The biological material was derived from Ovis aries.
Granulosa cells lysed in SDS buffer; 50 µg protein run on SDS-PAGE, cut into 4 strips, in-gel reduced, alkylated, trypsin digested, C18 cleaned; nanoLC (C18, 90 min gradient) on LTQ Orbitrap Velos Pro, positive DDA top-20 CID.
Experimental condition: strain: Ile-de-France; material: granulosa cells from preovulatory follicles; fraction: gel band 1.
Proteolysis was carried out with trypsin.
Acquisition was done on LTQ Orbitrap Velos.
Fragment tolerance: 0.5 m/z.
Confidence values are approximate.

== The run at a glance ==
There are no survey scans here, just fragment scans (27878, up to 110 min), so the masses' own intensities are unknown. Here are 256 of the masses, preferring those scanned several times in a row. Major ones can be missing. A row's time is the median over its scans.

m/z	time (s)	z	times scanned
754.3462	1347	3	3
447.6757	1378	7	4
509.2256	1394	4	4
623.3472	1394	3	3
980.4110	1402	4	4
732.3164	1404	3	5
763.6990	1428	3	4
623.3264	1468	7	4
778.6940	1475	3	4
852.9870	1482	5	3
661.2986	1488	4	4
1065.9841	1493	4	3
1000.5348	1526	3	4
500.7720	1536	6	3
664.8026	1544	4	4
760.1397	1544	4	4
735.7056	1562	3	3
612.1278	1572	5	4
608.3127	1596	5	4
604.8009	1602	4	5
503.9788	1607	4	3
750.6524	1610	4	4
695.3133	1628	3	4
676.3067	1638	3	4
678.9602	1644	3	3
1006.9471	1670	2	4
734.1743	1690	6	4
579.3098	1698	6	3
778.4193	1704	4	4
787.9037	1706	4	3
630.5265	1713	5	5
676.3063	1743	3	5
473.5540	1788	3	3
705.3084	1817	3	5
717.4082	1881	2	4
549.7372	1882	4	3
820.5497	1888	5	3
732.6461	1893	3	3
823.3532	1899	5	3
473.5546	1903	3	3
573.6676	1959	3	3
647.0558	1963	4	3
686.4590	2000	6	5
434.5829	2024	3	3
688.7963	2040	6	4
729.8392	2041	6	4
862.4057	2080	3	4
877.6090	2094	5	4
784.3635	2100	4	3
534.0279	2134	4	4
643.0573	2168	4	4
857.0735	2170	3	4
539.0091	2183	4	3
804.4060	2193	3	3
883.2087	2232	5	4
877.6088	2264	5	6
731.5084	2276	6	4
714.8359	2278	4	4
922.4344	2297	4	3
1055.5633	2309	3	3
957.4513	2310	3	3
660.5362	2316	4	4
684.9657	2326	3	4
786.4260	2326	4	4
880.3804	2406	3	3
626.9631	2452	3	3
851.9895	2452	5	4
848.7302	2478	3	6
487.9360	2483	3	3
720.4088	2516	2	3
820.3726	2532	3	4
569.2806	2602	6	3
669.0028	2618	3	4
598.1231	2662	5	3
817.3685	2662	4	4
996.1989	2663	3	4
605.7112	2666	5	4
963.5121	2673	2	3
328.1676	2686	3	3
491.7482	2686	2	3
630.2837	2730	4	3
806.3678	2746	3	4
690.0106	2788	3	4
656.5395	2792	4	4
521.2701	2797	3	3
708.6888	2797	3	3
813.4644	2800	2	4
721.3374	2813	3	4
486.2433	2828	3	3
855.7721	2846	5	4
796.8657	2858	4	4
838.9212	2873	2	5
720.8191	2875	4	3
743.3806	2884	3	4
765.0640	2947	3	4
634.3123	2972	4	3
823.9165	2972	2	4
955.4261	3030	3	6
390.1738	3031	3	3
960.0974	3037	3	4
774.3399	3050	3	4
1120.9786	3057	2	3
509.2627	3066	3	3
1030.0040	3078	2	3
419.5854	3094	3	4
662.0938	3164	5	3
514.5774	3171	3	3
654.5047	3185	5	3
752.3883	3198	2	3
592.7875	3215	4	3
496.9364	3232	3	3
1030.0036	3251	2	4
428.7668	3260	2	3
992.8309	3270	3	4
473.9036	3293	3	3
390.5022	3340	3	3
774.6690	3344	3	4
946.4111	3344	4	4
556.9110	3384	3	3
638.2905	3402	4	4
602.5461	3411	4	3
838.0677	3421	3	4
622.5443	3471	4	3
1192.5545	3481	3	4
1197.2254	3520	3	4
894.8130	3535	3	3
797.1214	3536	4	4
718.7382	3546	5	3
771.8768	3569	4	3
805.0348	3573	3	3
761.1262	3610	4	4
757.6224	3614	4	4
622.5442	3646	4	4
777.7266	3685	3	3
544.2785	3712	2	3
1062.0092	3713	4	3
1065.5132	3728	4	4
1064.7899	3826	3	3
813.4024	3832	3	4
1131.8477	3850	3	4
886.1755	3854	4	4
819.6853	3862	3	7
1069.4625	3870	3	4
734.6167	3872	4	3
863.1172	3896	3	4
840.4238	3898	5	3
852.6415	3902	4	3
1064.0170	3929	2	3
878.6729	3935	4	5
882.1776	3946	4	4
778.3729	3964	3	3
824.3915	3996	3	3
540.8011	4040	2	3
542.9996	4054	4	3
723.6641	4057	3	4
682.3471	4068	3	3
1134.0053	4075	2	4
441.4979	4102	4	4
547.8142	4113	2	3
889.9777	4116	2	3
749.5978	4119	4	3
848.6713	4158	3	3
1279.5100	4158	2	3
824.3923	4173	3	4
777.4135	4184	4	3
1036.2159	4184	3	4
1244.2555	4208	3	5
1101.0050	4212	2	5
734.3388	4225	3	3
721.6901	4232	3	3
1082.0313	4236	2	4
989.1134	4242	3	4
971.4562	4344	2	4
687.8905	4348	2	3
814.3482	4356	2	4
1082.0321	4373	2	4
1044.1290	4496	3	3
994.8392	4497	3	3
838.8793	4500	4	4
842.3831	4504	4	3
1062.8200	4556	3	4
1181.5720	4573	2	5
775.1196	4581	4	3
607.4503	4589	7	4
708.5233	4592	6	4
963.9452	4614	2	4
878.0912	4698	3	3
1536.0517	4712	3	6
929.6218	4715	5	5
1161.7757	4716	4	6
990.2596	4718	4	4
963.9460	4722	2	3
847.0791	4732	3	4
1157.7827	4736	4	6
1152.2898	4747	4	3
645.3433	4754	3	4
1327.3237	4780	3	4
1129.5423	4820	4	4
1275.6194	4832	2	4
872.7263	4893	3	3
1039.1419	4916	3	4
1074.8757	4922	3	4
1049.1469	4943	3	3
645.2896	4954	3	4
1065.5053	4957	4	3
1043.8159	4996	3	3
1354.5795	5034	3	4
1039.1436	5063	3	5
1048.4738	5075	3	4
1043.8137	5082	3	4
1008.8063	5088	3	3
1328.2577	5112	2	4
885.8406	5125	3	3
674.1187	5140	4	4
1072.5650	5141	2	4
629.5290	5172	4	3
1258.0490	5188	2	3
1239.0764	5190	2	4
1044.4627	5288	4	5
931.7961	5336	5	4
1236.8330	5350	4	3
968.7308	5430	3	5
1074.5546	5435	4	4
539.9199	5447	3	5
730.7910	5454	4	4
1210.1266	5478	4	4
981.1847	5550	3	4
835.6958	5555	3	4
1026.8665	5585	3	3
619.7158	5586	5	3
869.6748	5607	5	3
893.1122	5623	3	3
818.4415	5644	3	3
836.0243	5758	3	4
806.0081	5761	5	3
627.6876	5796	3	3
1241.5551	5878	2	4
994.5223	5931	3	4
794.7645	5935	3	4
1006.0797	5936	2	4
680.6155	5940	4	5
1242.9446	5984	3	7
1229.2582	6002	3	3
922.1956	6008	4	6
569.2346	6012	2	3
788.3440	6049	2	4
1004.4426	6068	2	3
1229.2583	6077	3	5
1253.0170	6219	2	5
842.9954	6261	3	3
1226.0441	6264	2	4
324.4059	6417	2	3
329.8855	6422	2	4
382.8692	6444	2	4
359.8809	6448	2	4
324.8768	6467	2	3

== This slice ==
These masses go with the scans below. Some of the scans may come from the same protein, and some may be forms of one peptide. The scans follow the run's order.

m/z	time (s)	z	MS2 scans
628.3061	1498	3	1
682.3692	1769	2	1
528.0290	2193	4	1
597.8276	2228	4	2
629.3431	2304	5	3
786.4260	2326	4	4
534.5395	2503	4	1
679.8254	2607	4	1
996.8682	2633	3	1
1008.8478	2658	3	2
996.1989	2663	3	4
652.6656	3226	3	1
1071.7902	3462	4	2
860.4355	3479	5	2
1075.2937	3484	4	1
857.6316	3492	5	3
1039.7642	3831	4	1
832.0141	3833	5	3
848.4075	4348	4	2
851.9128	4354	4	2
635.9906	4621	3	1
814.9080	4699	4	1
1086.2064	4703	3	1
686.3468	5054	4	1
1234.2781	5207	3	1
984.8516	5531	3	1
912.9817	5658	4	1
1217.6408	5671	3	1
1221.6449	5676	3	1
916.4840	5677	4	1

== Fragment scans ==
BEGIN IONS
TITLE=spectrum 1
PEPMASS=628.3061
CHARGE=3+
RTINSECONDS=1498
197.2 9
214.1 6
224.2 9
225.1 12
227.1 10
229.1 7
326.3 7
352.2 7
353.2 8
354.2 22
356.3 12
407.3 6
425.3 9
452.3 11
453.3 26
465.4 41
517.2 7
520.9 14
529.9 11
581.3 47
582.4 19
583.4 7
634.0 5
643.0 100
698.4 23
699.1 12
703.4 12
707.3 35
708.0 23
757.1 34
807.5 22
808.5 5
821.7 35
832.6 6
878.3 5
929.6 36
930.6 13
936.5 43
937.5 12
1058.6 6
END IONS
Proposed peptide: QLEVEPEEPEGENKQK - confident, 99%
Peak identities: {"214.1": "a2", "224.2": "b2-H2O", "225.1": "b2-NH3", "352.2": "y6++", "353.2": "b3-H2O", "354.2": "b3-NH3", "452.3": "b4-H2O", "453.3": "b4-NH3", "465.4": "y8++", "520.9": "y9-H2O++", "529.9": "y9++", "581.3": "b5-H2O", "582.4": "b5-H2O 13C", "634.0": "y11-H2O++", "643.0": "y11++", "698.4": "y12-H2O++", "703.4": "y6", "707.3": "y12++", "757.1": "y13++", "807.5": "b7-H2O", "808.5": "b7-H2O 13C", "821.7": "y14++", "832.6": "y7", "878.3": "y15++", "929.6": "y8", "930.6": "y8 13C", "1058.6": "y9"}

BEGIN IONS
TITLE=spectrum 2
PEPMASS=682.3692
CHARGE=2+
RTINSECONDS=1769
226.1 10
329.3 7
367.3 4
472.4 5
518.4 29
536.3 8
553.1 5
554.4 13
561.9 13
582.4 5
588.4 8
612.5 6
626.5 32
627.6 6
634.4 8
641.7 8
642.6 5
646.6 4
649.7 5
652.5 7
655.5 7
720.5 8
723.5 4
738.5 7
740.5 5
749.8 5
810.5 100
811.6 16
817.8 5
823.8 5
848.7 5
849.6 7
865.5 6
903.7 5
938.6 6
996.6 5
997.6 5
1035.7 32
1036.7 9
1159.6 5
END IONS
Proposed peptide: VAASPQPSPGPSLR - probable, 90%
Peak identities: {"329.3": "b4", "472.4": "y4", "518.4": "y10++", "536.3": "b6-H2O", "554.4": "b6", "561.9": "y11++", "588.4": "y12-H2O++", "626.5": "y6", "627.6": "y6 13C", "634.4": "b7-NH3", "720.5": "b8-H2O", "738.5": "b8", "810.5": "y8", "811.6": "y8 13C", "938.6": "y9", "1035.7": "y10", "1036.7": "y10 13C"}

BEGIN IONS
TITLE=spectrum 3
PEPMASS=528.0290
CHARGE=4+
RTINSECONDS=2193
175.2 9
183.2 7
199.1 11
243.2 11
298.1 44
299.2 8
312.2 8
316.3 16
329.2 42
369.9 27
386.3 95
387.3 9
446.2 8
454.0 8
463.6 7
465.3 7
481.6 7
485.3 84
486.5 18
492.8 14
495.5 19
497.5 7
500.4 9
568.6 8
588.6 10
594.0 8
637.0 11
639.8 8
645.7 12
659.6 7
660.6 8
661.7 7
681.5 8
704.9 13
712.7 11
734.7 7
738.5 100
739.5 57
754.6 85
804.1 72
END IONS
Proposed peptide: EAEEDGATKRPLEVVVGPGR - probable, 90%
Peak identities: {"175.2": "y1", "183.2": "b2-H2O", "243.2": "y5++", "316.3": "b6++", "329.2": "y3", "386.3": "y4", "387.3": "y4 13C", "485.3": "y5", "486.5": "y5 13C", "645.7": "b19+++ or y12-NH3++", "704.9": "y13++ or b13-H2O++", "754.6": "b14-H2O++", "804.1": "b15-H2O++"}

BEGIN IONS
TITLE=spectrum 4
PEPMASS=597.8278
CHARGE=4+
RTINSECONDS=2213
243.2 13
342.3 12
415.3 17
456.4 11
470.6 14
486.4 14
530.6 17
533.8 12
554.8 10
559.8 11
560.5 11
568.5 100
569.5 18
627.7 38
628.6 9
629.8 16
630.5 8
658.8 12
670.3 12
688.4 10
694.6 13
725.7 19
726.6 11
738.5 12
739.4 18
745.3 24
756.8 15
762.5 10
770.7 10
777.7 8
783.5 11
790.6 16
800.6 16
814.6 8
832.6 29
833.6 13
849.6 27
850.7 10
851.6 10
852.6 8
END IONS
Proposed peptide: REEAPSLRPVPPPISGGGYRPR - probable, 90%
Peak identities: {"415.3": "b3", "470.6": "b8++ or b13-H2O+++", "486.4": "b4", "568.5": "b10++", "627.7": "y12++", "670.3": "b6", "688.4": "y6-NH3", "725.7": "y14++", "762.5": "y7", "770.7": "b14++", "783.5": "b7", "849.6": "y8", "850.7": "y8 13C"}

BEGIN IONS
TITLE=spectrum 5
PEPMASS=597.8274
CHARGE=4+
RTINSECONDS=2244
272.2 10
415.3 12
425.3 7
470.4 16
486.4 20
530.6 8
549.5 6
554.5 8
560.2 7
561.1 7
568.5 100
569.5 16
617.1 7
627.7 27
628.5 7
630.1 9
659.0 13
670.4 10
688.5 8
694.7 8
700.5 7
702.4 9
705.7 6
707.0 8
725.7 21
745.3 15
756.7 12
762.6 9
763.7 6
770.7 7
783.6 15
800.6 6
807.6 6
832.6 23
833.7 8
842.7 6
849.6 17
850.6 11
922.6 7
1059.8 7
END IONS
Same precursor as scan 4. Shared peaks include that scan's b6, b7, b10++, b14++, y7, y8, y12++ and y14++.
Proposed peptide: REEAPSLRPVPPPISGGGYRPR - confident, 99%
Peak identities: {"272.2": "y2", "415.3": "b3", "425.3": "y8++", "470.4": "b8++", "486.4": "b4", "568.5": "b10++", "617.1": "b11++", "627.7": "y12++", "659.0": "y19+++", "670.4": "b6", "688.5": "y6-NH3", "725.7": "y14++", "762.6": "y7", "763.7": "y7 13C", "770.7": "b14++", "783.6": "b7", "832.6": "y8-NH3", "833.7": "y8-NH3 13C", "842.7": "b16++", "849.6": "y8", "850.6": "y8 13C", "922.6": "b8-NH3"}

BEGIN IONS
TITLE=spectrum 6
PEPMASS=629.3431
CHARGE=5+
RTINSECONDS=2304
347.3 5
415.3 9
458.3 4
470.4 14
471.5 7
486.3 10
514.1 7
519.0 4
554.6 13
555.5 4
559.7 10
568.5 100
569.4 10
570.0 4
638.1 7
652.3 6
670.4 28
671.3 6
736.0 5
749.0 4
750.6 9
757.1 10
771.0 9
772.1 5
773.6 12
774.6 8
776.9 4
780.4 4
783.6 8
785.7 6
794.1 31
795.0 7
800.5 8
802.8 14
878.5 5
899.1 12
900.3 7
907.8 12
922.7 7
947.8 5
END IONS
Relative to scan 4, this peptide measures about 754.40 Da heavier. Recurring here: scan 4's b3, b4, b6, b7 and b10++.
Proposed peptide: REEAPSLRPVPPPISGGGYRPRPVTETAR - confident, 99%
Peak identities: {"347.3": "y3", "415.3": "b3", "470.4": "b8++", "486.3": "b4", "519.0": "b9++", "568.5": "b10++", "670.4": "b6", "671.3": "b6 13C", "773.6": "y7", "783.6": "b7", "802.8": "y15++", "907.8": "y17++"}

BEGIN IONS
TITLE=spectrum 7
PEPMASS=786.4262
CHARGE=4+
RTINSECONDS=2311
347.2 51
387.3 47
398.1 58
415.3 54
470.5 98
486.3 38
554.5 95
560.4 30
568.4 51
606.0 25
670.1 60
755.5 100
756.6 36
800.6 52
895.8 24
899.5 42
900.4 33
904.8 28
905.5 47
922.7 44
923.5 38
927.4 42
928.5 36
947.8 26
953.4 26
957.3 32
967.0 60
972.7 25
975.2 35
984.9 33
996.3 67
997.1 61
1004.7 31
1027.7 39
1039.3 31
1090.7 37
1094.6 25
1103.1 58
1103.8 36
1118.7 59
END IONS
The same neutral mass as scan 6, in a different charge state and at about the same time. Recurring here: scan 6's b3, b4, b8++, b10++ and y3.
Proposed peptide: REEAPSLRPVPPPISGGGYRPRPVTETAR - probable, 90%
Peak identities: {"347.2": "y3", "387.3": "a3 or y7++", "415.3": "b3", "470.5": "b8++", "486.3": "b4", "568.4": "b10++", "670.1": "y19+++ or b6", "899.5": "b18++", "953.4": "y27+++", "1004.7": "y19++", "1103.1": "y21++"}

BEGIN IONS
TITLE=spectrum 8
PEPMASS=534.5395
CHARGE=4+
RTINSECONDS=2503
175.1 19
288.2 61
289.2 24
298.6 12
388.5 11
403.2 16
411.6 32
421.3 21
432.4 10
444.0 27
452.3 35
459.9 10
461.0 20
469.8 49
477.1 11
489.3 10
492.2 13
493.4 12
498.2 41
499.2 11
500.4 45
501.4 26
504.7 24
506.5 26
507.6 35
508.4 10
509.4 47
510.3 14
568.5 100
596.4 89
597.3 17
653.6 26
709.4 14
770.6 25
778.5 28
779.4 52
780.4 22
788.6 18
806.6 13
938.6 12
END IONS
Against scan 5, the neutral mass is about 253.15 Da lighter. Recurring here: scan 5's b10++ and b14++. Shifted by that mass: scan 5's y7 to 509.4 (y5 here), y8 to 596.4 (y6 here).
Proposed peptide: REEAPSLRPVPPPISGGGYR - confident, 99%
Peak identities: {"175.1": "y1", "411.6": "b11+++", "452.3": "y4", "509.4": "y5", "510.3": "y5 13C", "568.5": "b10++", "596.4": "y6", "597.3": "y6 13C", "709.4": "y7", "770.6": "b14++", "806.6": "y8"}

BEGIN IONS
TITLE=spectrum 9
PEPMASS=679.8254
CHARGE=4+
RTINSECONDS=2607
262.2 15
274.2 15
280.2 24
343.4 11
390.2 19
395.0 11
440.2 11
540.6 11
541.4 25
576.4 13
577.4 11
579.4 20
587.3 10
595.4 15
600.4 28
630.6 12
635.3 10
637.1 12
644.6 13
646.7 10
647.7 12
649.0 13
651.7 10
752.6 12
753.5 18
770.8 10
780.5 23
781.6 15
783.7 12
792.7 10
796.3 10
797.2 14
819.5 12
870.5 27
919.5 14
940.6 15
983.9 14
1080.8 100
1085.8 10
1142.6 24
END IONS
Proposed peptide: none found

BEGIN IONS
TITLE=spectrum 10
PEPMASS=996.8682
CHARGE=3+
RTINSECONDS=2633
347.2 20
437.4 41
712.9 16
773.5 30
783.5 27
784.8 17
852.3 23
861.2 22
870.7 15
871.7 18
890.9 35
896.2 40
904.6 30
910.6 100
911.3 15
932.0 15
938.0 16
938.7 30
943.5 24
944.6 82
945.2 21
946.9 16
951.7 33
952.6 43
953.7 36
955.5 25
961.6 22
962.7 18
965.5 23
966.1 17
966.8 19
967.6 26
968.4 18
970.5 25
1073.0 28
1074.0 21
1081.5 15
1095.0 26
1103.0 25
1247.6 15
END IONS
Proposed peptide: EEAPSLRPVPPPISGGGYRPRPVTETAR with an M+2 precursor - possible, 55%
Peak identities: {"347.2": "y3", "773.5": "y7", "783.5": "b7", "910.6": "y26+++", "961.6": "b9-H2O", "1103.0": "y21++"}

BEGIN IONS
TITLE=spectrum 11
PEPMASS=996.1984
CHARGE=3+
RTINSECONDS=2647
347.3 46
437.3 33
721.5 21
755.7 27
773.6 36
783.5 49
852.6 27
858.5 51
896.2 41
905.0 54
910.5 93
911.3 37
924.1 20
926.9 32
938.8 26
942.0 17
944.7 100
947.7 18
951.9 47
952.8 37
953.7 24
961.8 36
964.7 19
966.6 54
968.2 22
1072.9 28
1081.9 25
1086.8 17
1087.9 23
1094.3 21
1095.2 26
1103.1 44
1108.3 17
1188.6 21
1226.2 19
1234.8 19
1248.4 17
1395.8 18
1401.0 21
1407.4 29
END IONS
Proposed peptide: EEAPSLRPVPPPISGGGYRPRPVTETAR - possible, 60%
Peak identities: {"347.3": "y3", "773.6": "y7", "783.5": "b7", "852.6": "a8", "910.5": "y26+++", "1103.1": "y21++"}

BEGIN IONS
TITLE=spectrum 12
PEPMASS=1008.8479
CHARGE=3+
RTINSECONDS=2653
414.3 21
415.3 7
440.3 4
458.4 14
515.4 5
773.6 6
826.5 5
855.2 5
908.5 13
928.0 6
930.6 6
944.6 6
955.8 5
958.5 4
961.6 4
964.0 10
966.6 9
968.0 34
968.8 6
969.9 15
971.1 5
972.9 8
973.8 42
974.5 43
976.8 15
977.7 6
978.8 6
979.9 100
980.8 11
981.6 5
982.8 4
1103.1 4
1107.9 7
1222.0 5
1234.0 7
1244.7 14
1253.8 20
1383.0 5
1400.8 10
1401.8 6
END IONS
Proposed peptide: unassigned

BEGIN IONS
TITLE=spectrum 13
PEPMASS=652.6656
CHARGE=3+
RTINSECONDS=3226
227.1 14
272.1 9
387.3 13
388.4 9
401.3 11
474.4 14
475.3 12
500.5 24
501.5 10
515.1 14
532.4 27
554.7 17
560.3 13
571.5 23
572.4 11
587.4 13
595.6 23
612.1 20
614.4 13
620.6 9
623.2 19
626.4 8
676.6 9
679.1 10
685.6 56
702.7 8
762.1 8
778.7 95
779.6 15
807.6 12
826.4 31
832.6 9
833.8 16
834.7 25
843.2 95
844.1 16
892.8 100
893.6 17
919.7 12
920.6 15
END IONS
Proposed peptide: TAVEWFDGKDFQGSKLK - confident, 99%
Peak identities: {"272.1": "b3", "401.3": "b4", "532.4": "y5", "554.7": "y10++", "587.4": "b5", "595.6": "y15+++", "612.1": "y11++", "685.6": "y12++", "778.7": "y13++", "807.6": "y7", "843.2": "y14++", "892.8": "y15++"}

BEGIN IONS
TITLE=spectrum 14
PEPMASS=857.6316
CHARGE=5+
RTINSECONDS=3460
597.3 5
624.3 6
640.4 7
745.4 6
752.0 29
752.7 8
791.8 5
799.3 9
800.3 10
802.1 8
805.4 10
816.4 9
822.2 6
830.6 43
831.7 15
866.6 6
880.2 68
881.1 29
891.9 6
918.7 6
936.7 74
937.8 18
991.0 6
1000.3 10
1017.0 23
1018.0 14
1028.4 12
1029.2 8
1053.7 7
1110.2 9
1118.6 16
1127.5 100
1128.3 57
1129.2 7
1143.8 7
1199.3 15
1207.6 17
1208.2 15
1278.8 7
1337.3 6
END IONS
Proposed peptide: KPPDADGC(cam)LHADPDLGVLC(cam)PTGC(cam)QLQDTLVKQERPVRK - probable, 90%
Peak identities: {"624.3": "b6", "745.4": "b14++", "752.0": "y19+++", "799.3": "y13++ or y20-H2O+++", "802.1": "b15++", "805.4": "y20+++", "816.4": "b23+++", "830.6": "b16++", "880.2": "b17++", "936.7": "b18++", "1028.4": "y17++", "1127.5": "y19++", "1207.6": "y20++"}

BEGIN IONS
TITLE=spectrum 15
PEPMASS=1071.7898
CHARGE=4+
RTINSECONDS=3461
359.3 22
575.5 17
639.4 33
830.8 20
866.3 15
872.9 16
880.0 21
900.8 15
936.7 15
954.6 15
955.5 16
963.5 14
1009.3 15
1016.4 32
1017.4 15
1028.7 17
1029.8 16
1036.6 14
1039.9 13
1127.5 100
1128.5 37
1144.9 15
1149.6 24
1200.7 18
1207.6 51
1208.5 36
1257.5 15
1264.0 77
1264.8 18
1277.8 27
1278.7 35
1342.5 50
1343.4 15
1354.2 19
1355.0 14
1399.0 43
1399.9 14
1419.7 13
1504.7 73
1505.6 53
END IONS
The same neutral mass as scan 14, in a different charge state and at about the same time. Shared peaks include that scan's b16++, b17++, b18++ and y19++.
Proposed peptide: KPPDADGC(cam)LHADPDLGVLC(cam)PTGC(cam)QLQDTLVKQERPVRK - possible, 60%
Peak identities: {"639.4": "b12++", "830.8": "b16++", "880.0": "b17++", "936.7": "b18++", "954.6": "b9", "1016.4": "b19++", "1127.5": "y19++", "1264.0": "y21++", "1504.7": "y26++"}

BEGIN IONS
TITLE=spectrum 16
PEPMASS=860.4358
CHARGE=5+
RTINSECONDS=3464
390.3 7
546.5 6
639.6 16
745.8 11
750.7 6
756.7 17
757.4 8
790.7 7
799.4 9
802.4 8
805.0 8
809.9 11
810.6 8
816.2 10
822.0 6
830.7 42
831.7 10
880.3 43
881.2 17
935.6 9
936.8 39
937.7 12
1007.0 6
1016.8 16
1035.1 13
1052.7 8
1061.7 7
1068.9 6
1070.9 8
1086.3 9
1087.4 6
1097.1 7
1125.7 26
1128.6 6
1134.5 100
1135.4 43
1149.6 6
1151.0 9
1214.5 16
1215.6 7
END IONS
Proposed peptide: KPPDADGC(cam)LHADPDLGVLC(cam)PTGC(pam)QLQDTLVKQERPVRK - unlikely, 30%
Peak identities: {"546.5": "b10++", "639.6": "b12++", "745.8": "b14++", "756.7": "y19+++", "799.4": "y13++", "809.9": "y20+++", "830.7": "b16++", "880.3": "b17++", "936.8": "b18++", "1016.8": "b19++", "1035.1": "y17++", "1134.5": "y19++", "1214.5": "y20++"}

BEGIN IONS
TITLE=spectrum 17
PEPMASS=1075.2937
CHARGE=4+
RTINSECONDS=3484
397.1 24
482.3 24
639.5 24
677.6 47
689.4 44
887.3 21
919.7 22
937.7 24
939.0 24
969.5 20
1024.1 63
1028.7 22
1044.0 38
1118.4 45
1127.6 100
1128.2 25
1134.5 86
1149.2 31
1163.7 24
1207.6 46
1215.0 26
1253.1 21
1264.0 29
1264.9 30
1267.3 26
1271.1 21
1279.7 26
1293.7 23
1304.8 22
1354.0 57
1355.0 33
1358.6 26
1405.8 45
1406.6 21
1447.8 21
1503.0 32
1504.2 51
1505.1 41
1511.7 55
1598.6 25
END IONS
Proposed peptide: no peptide assigned

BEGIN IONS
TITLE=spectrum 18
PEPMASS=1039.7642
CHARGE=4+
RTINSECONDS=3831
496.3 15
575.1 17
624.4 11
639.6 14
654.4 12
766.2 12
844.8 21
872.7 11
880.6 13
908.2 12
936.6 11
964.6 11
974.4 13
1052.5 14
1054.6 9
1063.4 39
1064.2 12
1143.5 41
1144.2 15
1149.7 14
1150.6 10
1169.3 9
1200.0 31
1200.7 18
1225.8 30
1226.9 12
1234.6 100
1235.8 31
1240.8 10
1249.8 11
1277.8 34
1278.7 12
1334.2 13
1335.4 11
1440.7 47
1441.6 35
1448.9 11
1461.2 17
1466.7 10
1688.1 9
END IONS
Relative to scan 14, this peptide measures about 128.09 Da lighter. The peaks in common include that scan's b6 and b18++. Moved by the same mass, divided by the ion's charge: scan 14's y19++ to 1063.4 (y18++ here), y20++ to 1143.5 (y19++ here).
Proposed peptide: KPPDADGC(cam)LHADPDLGVLC(cam)PTGC(cam)QLQDTLVKQERPVR - probable, 90%
Peak identities: {"624.4": "b6", "639.6": "b12++", "936.6": "b18++", "1063.4": "y18++", "1143.5": "y19++", "1144.2": "b22++", "1200.0": "y20++", "1225.8": "y10", "1226.9": "y10 13C", "1277.8": "y22++ or b12", "1334.2": "y23++", "1440.7": "y25++"}

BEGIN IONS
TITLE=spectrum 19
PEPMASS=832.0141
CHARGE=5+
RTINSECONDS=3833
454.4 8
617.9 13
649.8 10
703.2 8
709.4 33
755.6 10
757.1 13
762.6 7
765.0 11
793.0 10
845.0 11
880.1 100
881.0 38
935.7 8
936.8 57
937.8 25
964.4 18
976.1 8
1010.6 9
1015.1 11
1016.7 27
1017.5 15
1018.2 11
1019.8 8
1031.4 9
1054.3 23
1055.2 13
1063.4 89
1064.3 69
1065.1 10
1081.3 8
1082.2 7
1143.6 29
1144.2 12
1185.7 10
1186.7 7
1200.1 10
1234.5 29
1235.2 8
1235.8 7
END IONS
The same neutral mass as scan 18, in a different charge state and at about the same time. The peaks in common include that scan's b18++, b22++, y18++ and y20++.
Proposed peptide: KPPDADGC(cam)LHADPDLGVLC(cam)PTGC(cam)QLQDTLVKQERPVR - possible, 60%
Peak identities: {"709.4": "y18+++", "762.6": "y19+++", "880.1": "b17++", "935.7": "y15++", "936.8": "b18++", "1016.7": "b19++", "1063.4": "y18++", "1144.2": "b22++", "1200.1": "y20++"}

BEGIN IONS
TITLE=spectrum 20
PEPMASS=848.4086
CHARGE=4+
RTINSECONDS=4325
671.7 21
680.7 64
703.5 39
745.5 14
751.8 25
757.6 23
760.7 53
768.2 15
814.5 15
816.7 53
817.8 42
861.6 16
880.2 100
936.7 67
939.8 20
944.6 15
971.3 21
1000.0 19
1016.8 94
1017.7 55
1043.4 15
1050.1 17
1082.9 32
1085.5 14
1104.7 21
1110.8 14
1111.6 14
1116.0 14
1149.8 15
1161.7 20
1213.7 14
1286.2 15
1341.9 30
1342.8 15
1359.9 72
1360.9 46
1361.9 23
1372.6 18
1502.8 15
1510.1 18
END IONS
Compared with scan 18, the neutral mass is about 765.42 Da lighter. The peaks in common include that scan's b18++. Shifted by that mass, divided by the ion's charge: that scan's y18++ to 680.7 (y12++ here), y19++ to 760.7 (y13++ here).
Proposed peptide: KPPDADGC(cam)LHADPDLGVLC(cam)PTGC(cam)QLQDTLVK - probable, 90%
Peak identities: {"680.7": "y12++", "703.5": "y6", "745.5": "b14++", "760.7": "y13++", "816.7": "y7", "880.2": "b17++", "936.7": "b18++", "939.8": "b26+++", "944.6": "y8", "1016.8": "b19++", "1104.7": "y9", "1116.0": "b21++", "1161.7": "y10", "1341.9": "y12-H2O", "1359.9": "y12", "1360.9": "y12 13C", "1502.8": "y13-NH3"}

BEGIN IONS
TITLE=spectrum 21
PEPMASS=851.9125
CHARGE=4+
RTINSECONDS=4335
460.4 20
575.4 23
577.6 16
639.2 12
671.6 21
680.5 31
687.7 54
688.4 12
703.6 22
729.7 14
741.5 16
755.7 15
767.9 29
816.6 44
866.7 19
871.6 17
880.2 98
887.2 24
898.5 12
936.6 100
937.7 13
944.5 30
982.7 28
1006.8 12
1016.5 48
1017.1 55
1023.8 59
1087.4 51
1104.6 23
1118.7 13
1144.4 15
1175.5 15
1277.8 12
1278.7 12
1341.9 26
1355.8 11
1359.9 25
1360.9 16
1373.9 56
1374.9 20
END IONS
Proposed peptide: KPPDADGC(cam)LHADPDLGVLC(cam)PTGC(pam)QLQDTLVK - unlikely, 35%
Peak identities: {"460.4": "y4", "575.4": "y5", "639.2": "y11++ or b12++", "687.7": "y12++ or b13++", "703.6": "y6", "816.6": "y7", "880.2": "b17++", "936.6": "b18++", "944.5": "y8 or b26+++", "982.7": "b27+++", "1118.7": "y9", "1144.4": "b22++", "1175.5": "y10", "1277.8": "b12", "1355.8": "y12-H2O", "1373.9": "y12", "1374.9": "y12 13C"}

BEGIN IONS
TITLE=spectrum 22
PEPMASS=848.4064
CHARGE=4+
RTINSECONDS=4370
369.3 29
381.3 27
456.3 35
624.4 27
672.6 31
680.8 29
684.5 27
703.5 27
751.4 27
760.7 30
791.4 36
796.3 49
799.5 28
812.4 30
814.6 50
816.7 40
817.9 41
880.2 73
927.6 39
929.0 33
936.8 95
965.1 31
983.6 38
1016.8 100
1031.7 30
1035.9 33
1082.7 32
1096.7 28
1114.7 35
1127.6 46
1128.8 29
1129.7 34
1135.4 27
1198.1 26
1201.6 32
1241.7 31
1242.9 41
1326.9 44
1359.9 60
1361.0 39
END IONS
The same precursor as scan 20. Shared peaks include that scan's b17++, b18++, b19++, y6, y12, y12++ and y13++.
Proposed peptide: KPPDADGC(cam)LHADPDLGVLC(cam)PTGC(cam)QLQDTLVK - probable, 90%
Peak identities: {"624.4": "b6", "680.8": "y12++", "703.5": "y6", "760.7": "y13++", "799.5": "y7-NH3", "816.7": "y7 or b23+++", "880.2": "b17++", "927.6": "b18-H2O++ or y8-NH3", "936.8": "b18++", "1016.8": "b19++", "1135.4": "b22-H2O++ or b22-NH3++", "1359.9": "y12", "1361.0": "y12 13C"}

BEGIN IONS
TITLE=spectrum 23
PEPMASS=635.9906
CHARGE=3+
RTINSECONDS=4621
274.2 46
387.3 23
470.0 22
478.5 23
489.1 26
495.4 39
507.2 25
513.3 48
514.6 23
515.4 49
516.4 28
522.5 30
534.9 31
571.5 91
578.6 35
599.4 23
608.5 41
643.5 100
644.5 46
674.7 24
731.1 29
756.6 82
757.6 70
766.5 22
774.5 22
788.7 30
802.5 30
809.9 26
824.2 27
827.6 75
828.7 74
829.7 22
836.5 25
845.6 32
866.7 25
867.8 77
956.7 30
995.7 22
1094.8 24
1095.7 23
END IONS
Proposed peptide: none found

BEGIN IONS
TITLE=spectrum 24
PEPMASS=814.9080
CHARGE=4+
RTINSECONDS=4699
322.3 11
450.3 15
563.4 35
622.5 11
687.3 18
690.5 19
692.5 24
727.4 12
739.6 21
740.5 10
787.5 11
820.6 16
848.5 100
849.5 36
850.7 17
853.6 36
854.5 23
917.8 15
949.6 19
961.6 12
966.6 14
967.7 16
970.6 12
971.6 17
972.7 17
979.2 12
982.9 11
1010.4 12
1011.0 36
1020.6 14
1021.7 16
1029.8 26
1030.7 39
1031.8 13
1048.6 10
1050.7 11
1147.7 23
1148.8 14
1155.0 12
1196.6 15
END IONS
Proposed peptide: VQEQELKYEFEQDLSEKLAEQELQFR - confident, 99%
Peak identities: {"322.3": "y2", "450.3": "y3", "563.4": "y4", "692.5": "y5", "727.4": "b6", "739.6": "y12++", "820.6": "y6", "853.6": "y14++", "917.8": "y15++", "949.6": "y7", "967.7": "y23+++", "1020.6": "y8", "1147.7": "b9", "1148.8": "b9 13C", "1155.0": "b19++"}

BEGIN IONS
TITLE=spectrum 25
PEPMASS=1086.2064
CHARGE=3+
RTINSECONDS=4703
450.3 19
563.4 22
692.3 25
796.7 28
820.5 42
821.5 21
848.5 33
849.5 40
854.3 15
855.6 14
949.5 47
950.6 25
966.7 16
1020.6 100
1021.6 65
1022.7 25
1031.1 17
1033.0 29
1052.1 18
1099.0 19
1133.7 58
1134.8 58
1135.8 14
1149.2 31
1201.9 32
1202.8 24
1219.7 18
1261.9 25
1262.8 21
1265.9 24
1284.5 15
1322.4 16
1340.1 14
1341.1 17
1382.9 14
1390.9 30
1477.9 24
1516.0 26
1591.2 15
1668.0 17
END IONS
The same neutral mass as scan 24, at another charge and at about the same time. Shared peaks include that scan's y3, y4, y5, y6, y7 and y8.
Proposed peptide: VQEQELKYEFEQDLSEKLAEQELQFR - confident, 99%
Peak identities: {"450.3": "y3", "563.4": "y4", "692.3": "y5", "820.5": "y6", "821.5": "y6 13C", "855.6": "b7", "949.5": "y7", "950.6": "y7 13C", "1020.6": "y8", "1021.6": "y8 13C", "1133.7": "y9", "1201.9": "y19++", "1261.9": "y10", "1262.8": "y10 13C", "1265.9": "y20++", "1322.4": "y21++", "1390.9": "y11", "1477.9": "y12"}

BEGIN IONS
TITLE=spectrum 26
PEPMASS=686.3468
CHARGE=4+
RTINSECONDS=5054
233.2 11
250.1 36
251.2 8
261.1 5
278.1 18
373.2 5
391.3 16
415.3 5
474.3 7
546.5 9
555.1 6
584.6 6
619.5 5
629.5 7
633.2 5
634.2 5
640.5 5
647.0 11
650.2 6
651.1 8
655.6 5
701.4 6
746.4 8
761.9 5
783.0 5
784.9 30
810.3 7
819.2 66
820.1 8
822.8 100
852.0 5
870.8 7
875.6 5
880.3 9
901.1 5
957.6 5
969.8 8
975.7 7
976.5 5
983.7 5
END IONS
Proposed peptide: NYLDWLTSIPWGKHSNENLDLAR - probable, 90%
Peak identities: {"250.1": "a2", "261.1": "b2-NH3", "278.1": "b2", "373.2": "b3-H2O", "391.3": "b3", "474.3": "y4", "546.5": "y14+++", "647.0": "y17+++", "701.4": "y6", "784.9": "y20+++", "819.2": "y14++", "822.8": "y21+++", "875.6": "y15++", "969.8": "y17++"}

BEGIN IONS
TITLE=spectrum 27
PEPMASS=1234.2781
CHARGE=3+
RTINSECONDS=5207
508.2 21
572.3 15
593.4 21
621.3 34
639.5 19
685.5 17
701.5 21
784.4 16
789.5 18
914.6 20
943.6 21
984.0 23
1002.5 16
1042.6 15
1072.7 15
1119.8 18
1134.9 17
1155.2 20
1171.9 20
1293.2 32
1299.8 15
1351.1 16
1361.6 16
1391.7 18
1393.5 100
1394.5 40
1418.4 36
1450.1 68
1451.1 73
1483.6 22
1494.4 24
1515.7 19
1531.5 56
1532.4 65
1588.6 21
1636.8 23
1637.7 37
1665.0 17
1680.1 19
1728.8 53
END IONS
Proposed peptide: VVDNPIYLSDM(ox)GAALTGAESHELQ(deam)EVLEETNIPK with an M+1 precursor - likely, 80%; or VVDNPIYLSDM(ox)GAALTGAESHELQEVLEETNIPK with an M+2 precursor - unlikely, 10%
Peak identities for the first candidate: {"572.3": "y5", "701.5": "y6", "784.4": "b7-NH3", "914.6": "b8", "943.6": "y8", "984.0": "y17++", "1042.6": "y9", "1119.8": "y20++", "1155.2": "y21++", "1171.9": "y10", "1391.7": "b13", "1393.5": "y26++", "1450.1": "y27++", "1531.5": "y28++", "1588.6": "y29++", "1636.8": "y30++", "1680.1": "y14", "1728.8": "b32++"}

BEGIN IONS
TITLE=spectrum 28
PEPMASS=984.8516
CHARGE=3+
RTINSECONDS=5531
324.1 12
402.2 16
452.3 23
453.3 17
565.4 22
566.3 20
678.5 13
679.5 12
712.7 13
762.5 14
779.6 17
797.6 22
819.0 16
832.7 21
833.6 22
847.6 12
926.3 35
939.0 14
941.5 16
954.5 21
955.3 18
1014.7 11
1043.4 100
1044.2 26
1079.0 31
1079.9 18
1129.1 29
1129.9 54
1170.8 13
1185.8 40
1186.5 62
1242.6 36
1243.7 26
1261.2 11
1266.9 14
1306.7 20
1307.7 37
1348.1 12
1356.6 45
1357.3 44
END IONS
Proposed peptide: QIVEILTAYASAVGIGTTQVQQQEGLGR + a sodium ion in place of a proton (+21.982 Da) (site open) - possible, 40%
Peak identities: {"324.1": "b3-NH3", "402.2": "y4", "452.3": "b4-H2O", "565.4": "b5-H2O", "678.5": "b6-H2O", "712.7": "y13++", "779.6": "b7-H2O", "797.6": "y15++ or b7", "926.3": "y18++", "1043.4": "y20++", "1079.0": "y21++", "1129.1": "y22++", "1185.8": "y23++", "1242.6": "y24++", "1306.7": "y25++", "1356.6": "y26++"}

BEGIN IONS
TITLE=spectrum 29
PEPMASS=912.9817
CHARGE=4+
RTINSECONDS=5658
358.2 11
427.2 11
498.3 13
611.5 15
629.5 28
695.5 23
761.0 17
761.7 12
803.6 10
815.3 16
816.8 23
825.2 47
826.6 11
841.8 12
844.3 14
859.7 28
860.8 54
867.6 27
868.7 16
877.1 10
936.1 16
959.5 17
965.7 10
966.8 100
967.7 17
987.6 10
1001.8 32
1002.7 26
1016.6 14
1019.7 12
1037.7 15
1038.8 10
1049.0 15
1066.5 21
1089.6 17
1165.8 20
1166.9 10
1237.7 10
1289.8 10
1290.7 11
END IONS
Proposed peptide: SLEDALSQTAC(cam)ITQQAIVAQNAAVQAVTAHANILK - probable, 90%
Peak identities: {"498.3": "b5-H2O", "611.5": "b6-H2O", "629.5": "b6", "695.5": "y6", "825.2": "y16++ or y24+++", "826.6": "b8-H2O", "859.7": "b16++", "860.8": "y17++", "867.6": "y8", "868.7": "y8 13C", "936.1": "y27+++", "965.7": "b18++", "966.8": "y19++ or y9", "1016.6": "b10", "1019.7": "y10-H2O", "1037.7": "y10", "1038.8": "y10 13C", "1066.5": "y21++", "1165.8": "y11", "1166.9": "y11 13C", "1237.7": "y24++", "1289.8": "b12"}

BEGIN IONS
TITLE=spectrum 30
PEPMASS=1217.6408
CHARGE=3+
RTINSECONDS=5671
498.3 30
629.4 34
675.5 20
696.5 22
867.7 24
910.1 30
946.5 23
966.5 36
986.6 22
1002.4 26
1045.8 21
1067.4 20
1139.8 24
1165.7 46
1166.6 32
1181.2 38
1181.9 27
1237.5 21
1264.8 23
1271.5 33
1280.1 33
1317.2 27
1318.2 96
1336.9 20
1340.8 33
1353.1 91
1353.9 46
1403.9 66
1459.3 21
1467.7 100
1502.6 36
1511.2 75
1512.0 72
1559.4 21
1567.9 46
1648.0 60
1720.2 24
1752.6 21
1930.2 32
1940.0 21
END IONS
Proposed peptide: SLEDALSQTAC(cam)ITQQ(deam)AIVAQNAAVQAVTAHANILK with an M+1 precursor - unlikely, 25%; or SLEDALSQTAC(cam)ITQQAIVAQN(deam)AAVQAVTAHANILK with an M+1 precursor - unlikely, 25%; or SLEDALSQTAC(cam)ITQ(deam)QAIVAQNAAVQAVTAHANILK with an M+1 precursor - unlikely, 20%; or SLEDALSQTAC(cam)ITQQAIVAQ(deam)NAAVQAVTAHANILK with an M+1 precursor - unlikely, 5%
Peak identities for the first candidate: {"498.3": "b5-H2O", "629.4": "b6", "867.7": "y8", "910.1": "y18++", "966.5": "y9 or y19++", "1002.4": "y20++", "1045.8": "y30+++", "1165.7": "y11", "1166.6": "y11 13C", "1181.2": "y23++", "1237.5": "y24++", "1264.8": "y12", "1318.2": "y25++", "1353.1": "y26++", "1403.9": "y27++", "1467.7": "y28++", "1511.2": "y29++", "1567.9": "y30++", "1648.0": "b15", "1720.2": "y17", "1752.6": "b34++"}

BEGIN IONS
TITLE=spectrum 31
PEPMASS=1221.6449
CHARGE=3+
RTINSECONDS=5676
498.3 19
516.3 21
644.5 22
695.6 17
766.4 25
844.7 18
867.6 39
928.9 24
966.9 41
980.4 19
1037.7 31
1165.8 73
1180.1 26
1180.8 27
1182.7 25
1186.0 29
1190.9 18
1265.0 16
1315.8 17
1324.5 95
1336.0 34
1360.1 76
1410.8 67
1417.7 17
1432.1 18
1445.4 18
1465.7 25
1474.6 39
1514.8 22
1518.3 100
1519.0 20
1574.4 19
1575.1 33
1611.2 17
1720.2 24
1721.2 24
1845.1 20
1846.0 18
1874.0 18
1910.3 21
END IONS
Compared with scan 29, the neutral mass is about 14.02 Da heavier. Recurring here: that scan's y6, y8, y10 and y11.
Proposed peptide: SLEDALSQTAC(pam)ITQQAIVAQNAAVQAVTAHANILK - probable, 85%
Peak identities: {"498.3": "b5-H2O", "516.3": "b5", "695.6": "y6", "766.4": "y7", "844.7": "b8", "867.6": "y8", "966.9": "y19++ or y9", "1037.7": "y10", "1165.8": "y11", "1180.8": "y23++", "1265.0": "y12", "1324.5": "y25++", "1336.0": "y13", "1360.1": "y26++", "1465.7": "y28-H2O++", "1474.6": "y28++", "1514.8": "b14-H2O", "1574.4": "y30++", "1720.2": "y17", "1721.2": "y17 13C", "1845.1": "b17", "1846.0": "b17 13C"}

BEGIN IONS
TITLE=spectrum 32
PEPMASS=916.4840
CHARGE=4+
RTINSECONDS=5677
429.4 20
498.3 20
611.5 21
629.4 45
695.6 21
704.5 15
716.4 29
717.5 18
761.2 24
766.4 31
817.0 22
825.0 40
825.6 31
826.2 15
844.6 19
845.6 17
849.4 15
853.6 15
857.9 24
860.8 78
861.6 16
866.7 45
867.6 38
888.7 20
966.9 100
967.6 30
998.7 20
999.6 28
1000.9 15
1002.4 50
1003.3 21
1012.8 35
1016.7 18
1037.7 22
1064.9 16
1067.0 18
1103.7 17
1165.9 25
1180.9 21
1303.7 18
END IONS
Proposed peptide: SLEDALSQTAC(pam)ITQQAIVAQNAAVQAVTAHANILK - unlikely, 35%
Peak identities: {"498.3": "b5-H2O", "629.4": "b6", "695.6": "y6", "716.4": "b7", "761.2": "y15++", "766.4": "y7", "825.0": "y16++", "844.6": "b8", "860.8": "y17++", "866.7": "b16++", "867.6": "y8", "966.9": "y19++", "1002.4": "y20++", "1037.7": "y10", "1165.9": "y11", "1180.9": "y23++", "1303.7": "b12"}

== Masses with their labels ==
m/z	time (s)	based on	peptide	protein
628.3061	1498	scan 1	QLEVEPEEPEGENKQK	LONP1
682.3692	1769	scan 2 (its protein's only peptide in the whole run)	VAASPQPSPGPSLR	Prostaglandin F2 receptor negative regulator (A0A836AP31) (rests on one peptide)
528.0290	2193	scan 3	EAEEDGATKRPLEVVVGPGR	LONP1
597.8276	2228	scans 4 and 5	REEAPSLRPVPPPISGGGYRPR	Fibrinogen beta chain (A0A836CUX2)
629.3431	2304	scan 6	REEAPSLRPVPPPISGGGYRPRPVTETAR	Fibrinogen beta chain (A0A836CUX2)
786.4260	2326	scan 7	REEAPSLRPVPPPISGGGYRPRPVTETAR	Fibrinogen beta chain (A0A836CUX2)
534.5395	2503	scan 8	REEAPSLRPVPPPISGGGYR	Fibrinogen beta chain (A0A836CUX2)
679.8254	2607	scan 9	unknown	-
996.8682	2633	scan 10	EEAPSLRPVPPPISGGGYRPRPVTETAR with an M+2 precursor (uncertain)	Fibrinogen beta chain (A0A836CUX2), if the peptide is right
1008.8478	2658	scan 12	unknown	-
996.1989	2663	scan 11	EEAPSLRPVPPPISGGGYRPRPVTETAR (uncertain)	Fibrinogen beta chain (A0A836CUX2), if the peptide is right
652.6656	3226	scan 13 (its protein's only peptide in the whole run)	TAVEWFDGKDFQGSKLK	EWSR1 (rests on one peptide)
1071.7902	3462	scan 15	KPPDADGC(cam)LHADPDLGVLC(cam)PTGC(cam)QLQDTLVKQERPVRK (uncertain)	Fibrinogen beta chain (A0A836CUX2), if the peptide is right
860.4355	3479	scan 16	KPPDADGC(cam)LHADPDLGVLC(cam)PTGC(pam)QLQDTLVKQERPVRK (only a guess)	Fibrinogen beta chain (A0A836CUX2), if the peptide is right
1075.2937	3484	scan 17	unknown	-
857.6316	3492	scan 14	KPPDADGC(cam)LHADPDLGVLC(cam)PTGC(cam)QLQDTLVKQERPVRK	Fibrinogen beta chain (A0A836CUX2)
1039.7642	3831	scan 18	KPPDADGC(cam)LHADPDLGVLC(cam)PTGC(cam)QLQDTLVKQERPVR	Fibrinogen beta chain (A0A836CUX2)
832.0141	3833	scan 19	KPPDADGC(cam)LHADPDLGVLC(cam)PTGC(cam)QLQDTLVKQERPVR (uncertain)	Fibrinogen beta chain (A0A836CUX2), if the peptide is right
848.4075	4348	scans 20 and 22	KPPDADGC(cam)LHADPDLGVLC(cam)PTGC(cam)QLQDTLVK	Fibrinogen beta chain (A0A836CUX2)
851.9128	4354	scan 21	KPPDADGC(cam)LHADPDLGVLC(cam)PTGC(pam)QLQDTLVK (only a guess)	Fibrinogen beta chain (A0A836CUX2), if the peptide is right
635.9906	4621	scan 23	unknown	-
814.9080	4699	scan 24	VQEQELKYEFEQDLSEKLAEQELQFR	MICOS complex subunit MIC60 (A0A836D7A8)
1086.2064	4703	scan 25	VQEQELKYEFEQDLSEKLAEQELQFR	MICOS complex subunit MIC60 (A0A836D7A8)
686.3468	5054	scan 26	NYLDWLTSIPWGKHSNENLDLAR	LONP1
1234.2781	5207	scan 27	VVDNPIYLSDM(ox)GAALTGAESHELQ(deam)EVLEETNIPK with an M+1 precursor (uncertain)	LONP1
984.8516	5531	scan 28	QIVEILTAYASAVGIGTTQVQQQEGLGR plus a sodium ion in place of a proton (+21.982 Da), site not determined (only a guess)	MICOS complex subunit MIC60 (A0A836D7A8), if the peptide is right
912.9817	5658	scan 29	SLEDALSQTAC(cam)ITQQAIVAQNAAVQAVTAHANILK	MICOS complex subunit MIC60 (A0A836D7A8)
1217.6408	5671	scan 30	SLEDALSQTAC(cam)ITQQ(deam)AIVAQNAAVQAVTAHANILK with an M+1 precursor (only a guess)	MICOS complex subunit MIC60 (A0A836D7A8), if the peptide is right
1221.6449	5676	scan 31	SLEDALSQTAC(pam)ITQQAIVAQNAAVQAVTAHANILK	MICOS complex subunit MIC60 (A0A836D7A8)
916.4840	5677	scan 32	SLEDALSQTAC(pam)ITQQAIVAQNAAVQAVTAHANILK (only a guess)	MICOS complex subunit MIC60 (A0A836D7A8), if the peptide is right

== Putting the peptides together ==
- Scans 1, 3, 26 and 27: 4 peptides of Lon peptidase 1, mitochondrial (LONP1, A0AC11CB04). These scans cover residues 295-310, 321-340, 400-433 and 536-558 of its 1038 residues.
- Scans 4, 5, 6, 7, 8, 14, 18, 20 and 22: 6 peptides of Fibrinogen beta chain (JEQ12_007054, A0A836CUX2). These scans cover residues 56-84 and 91-128 of its 494 residues. Scans 10, 11, 15, 16, 19 and 21 may belong here too.
- Scans 24, 25, 29 and 31: 2 peptides of MICOS complex subunit MIC60 (JEQ12_013876, A0A836D7A8). These scans cover residues 715-749 and 992-1017 of its 1257 residues. Scans 28, 30 and 32 may belong here too.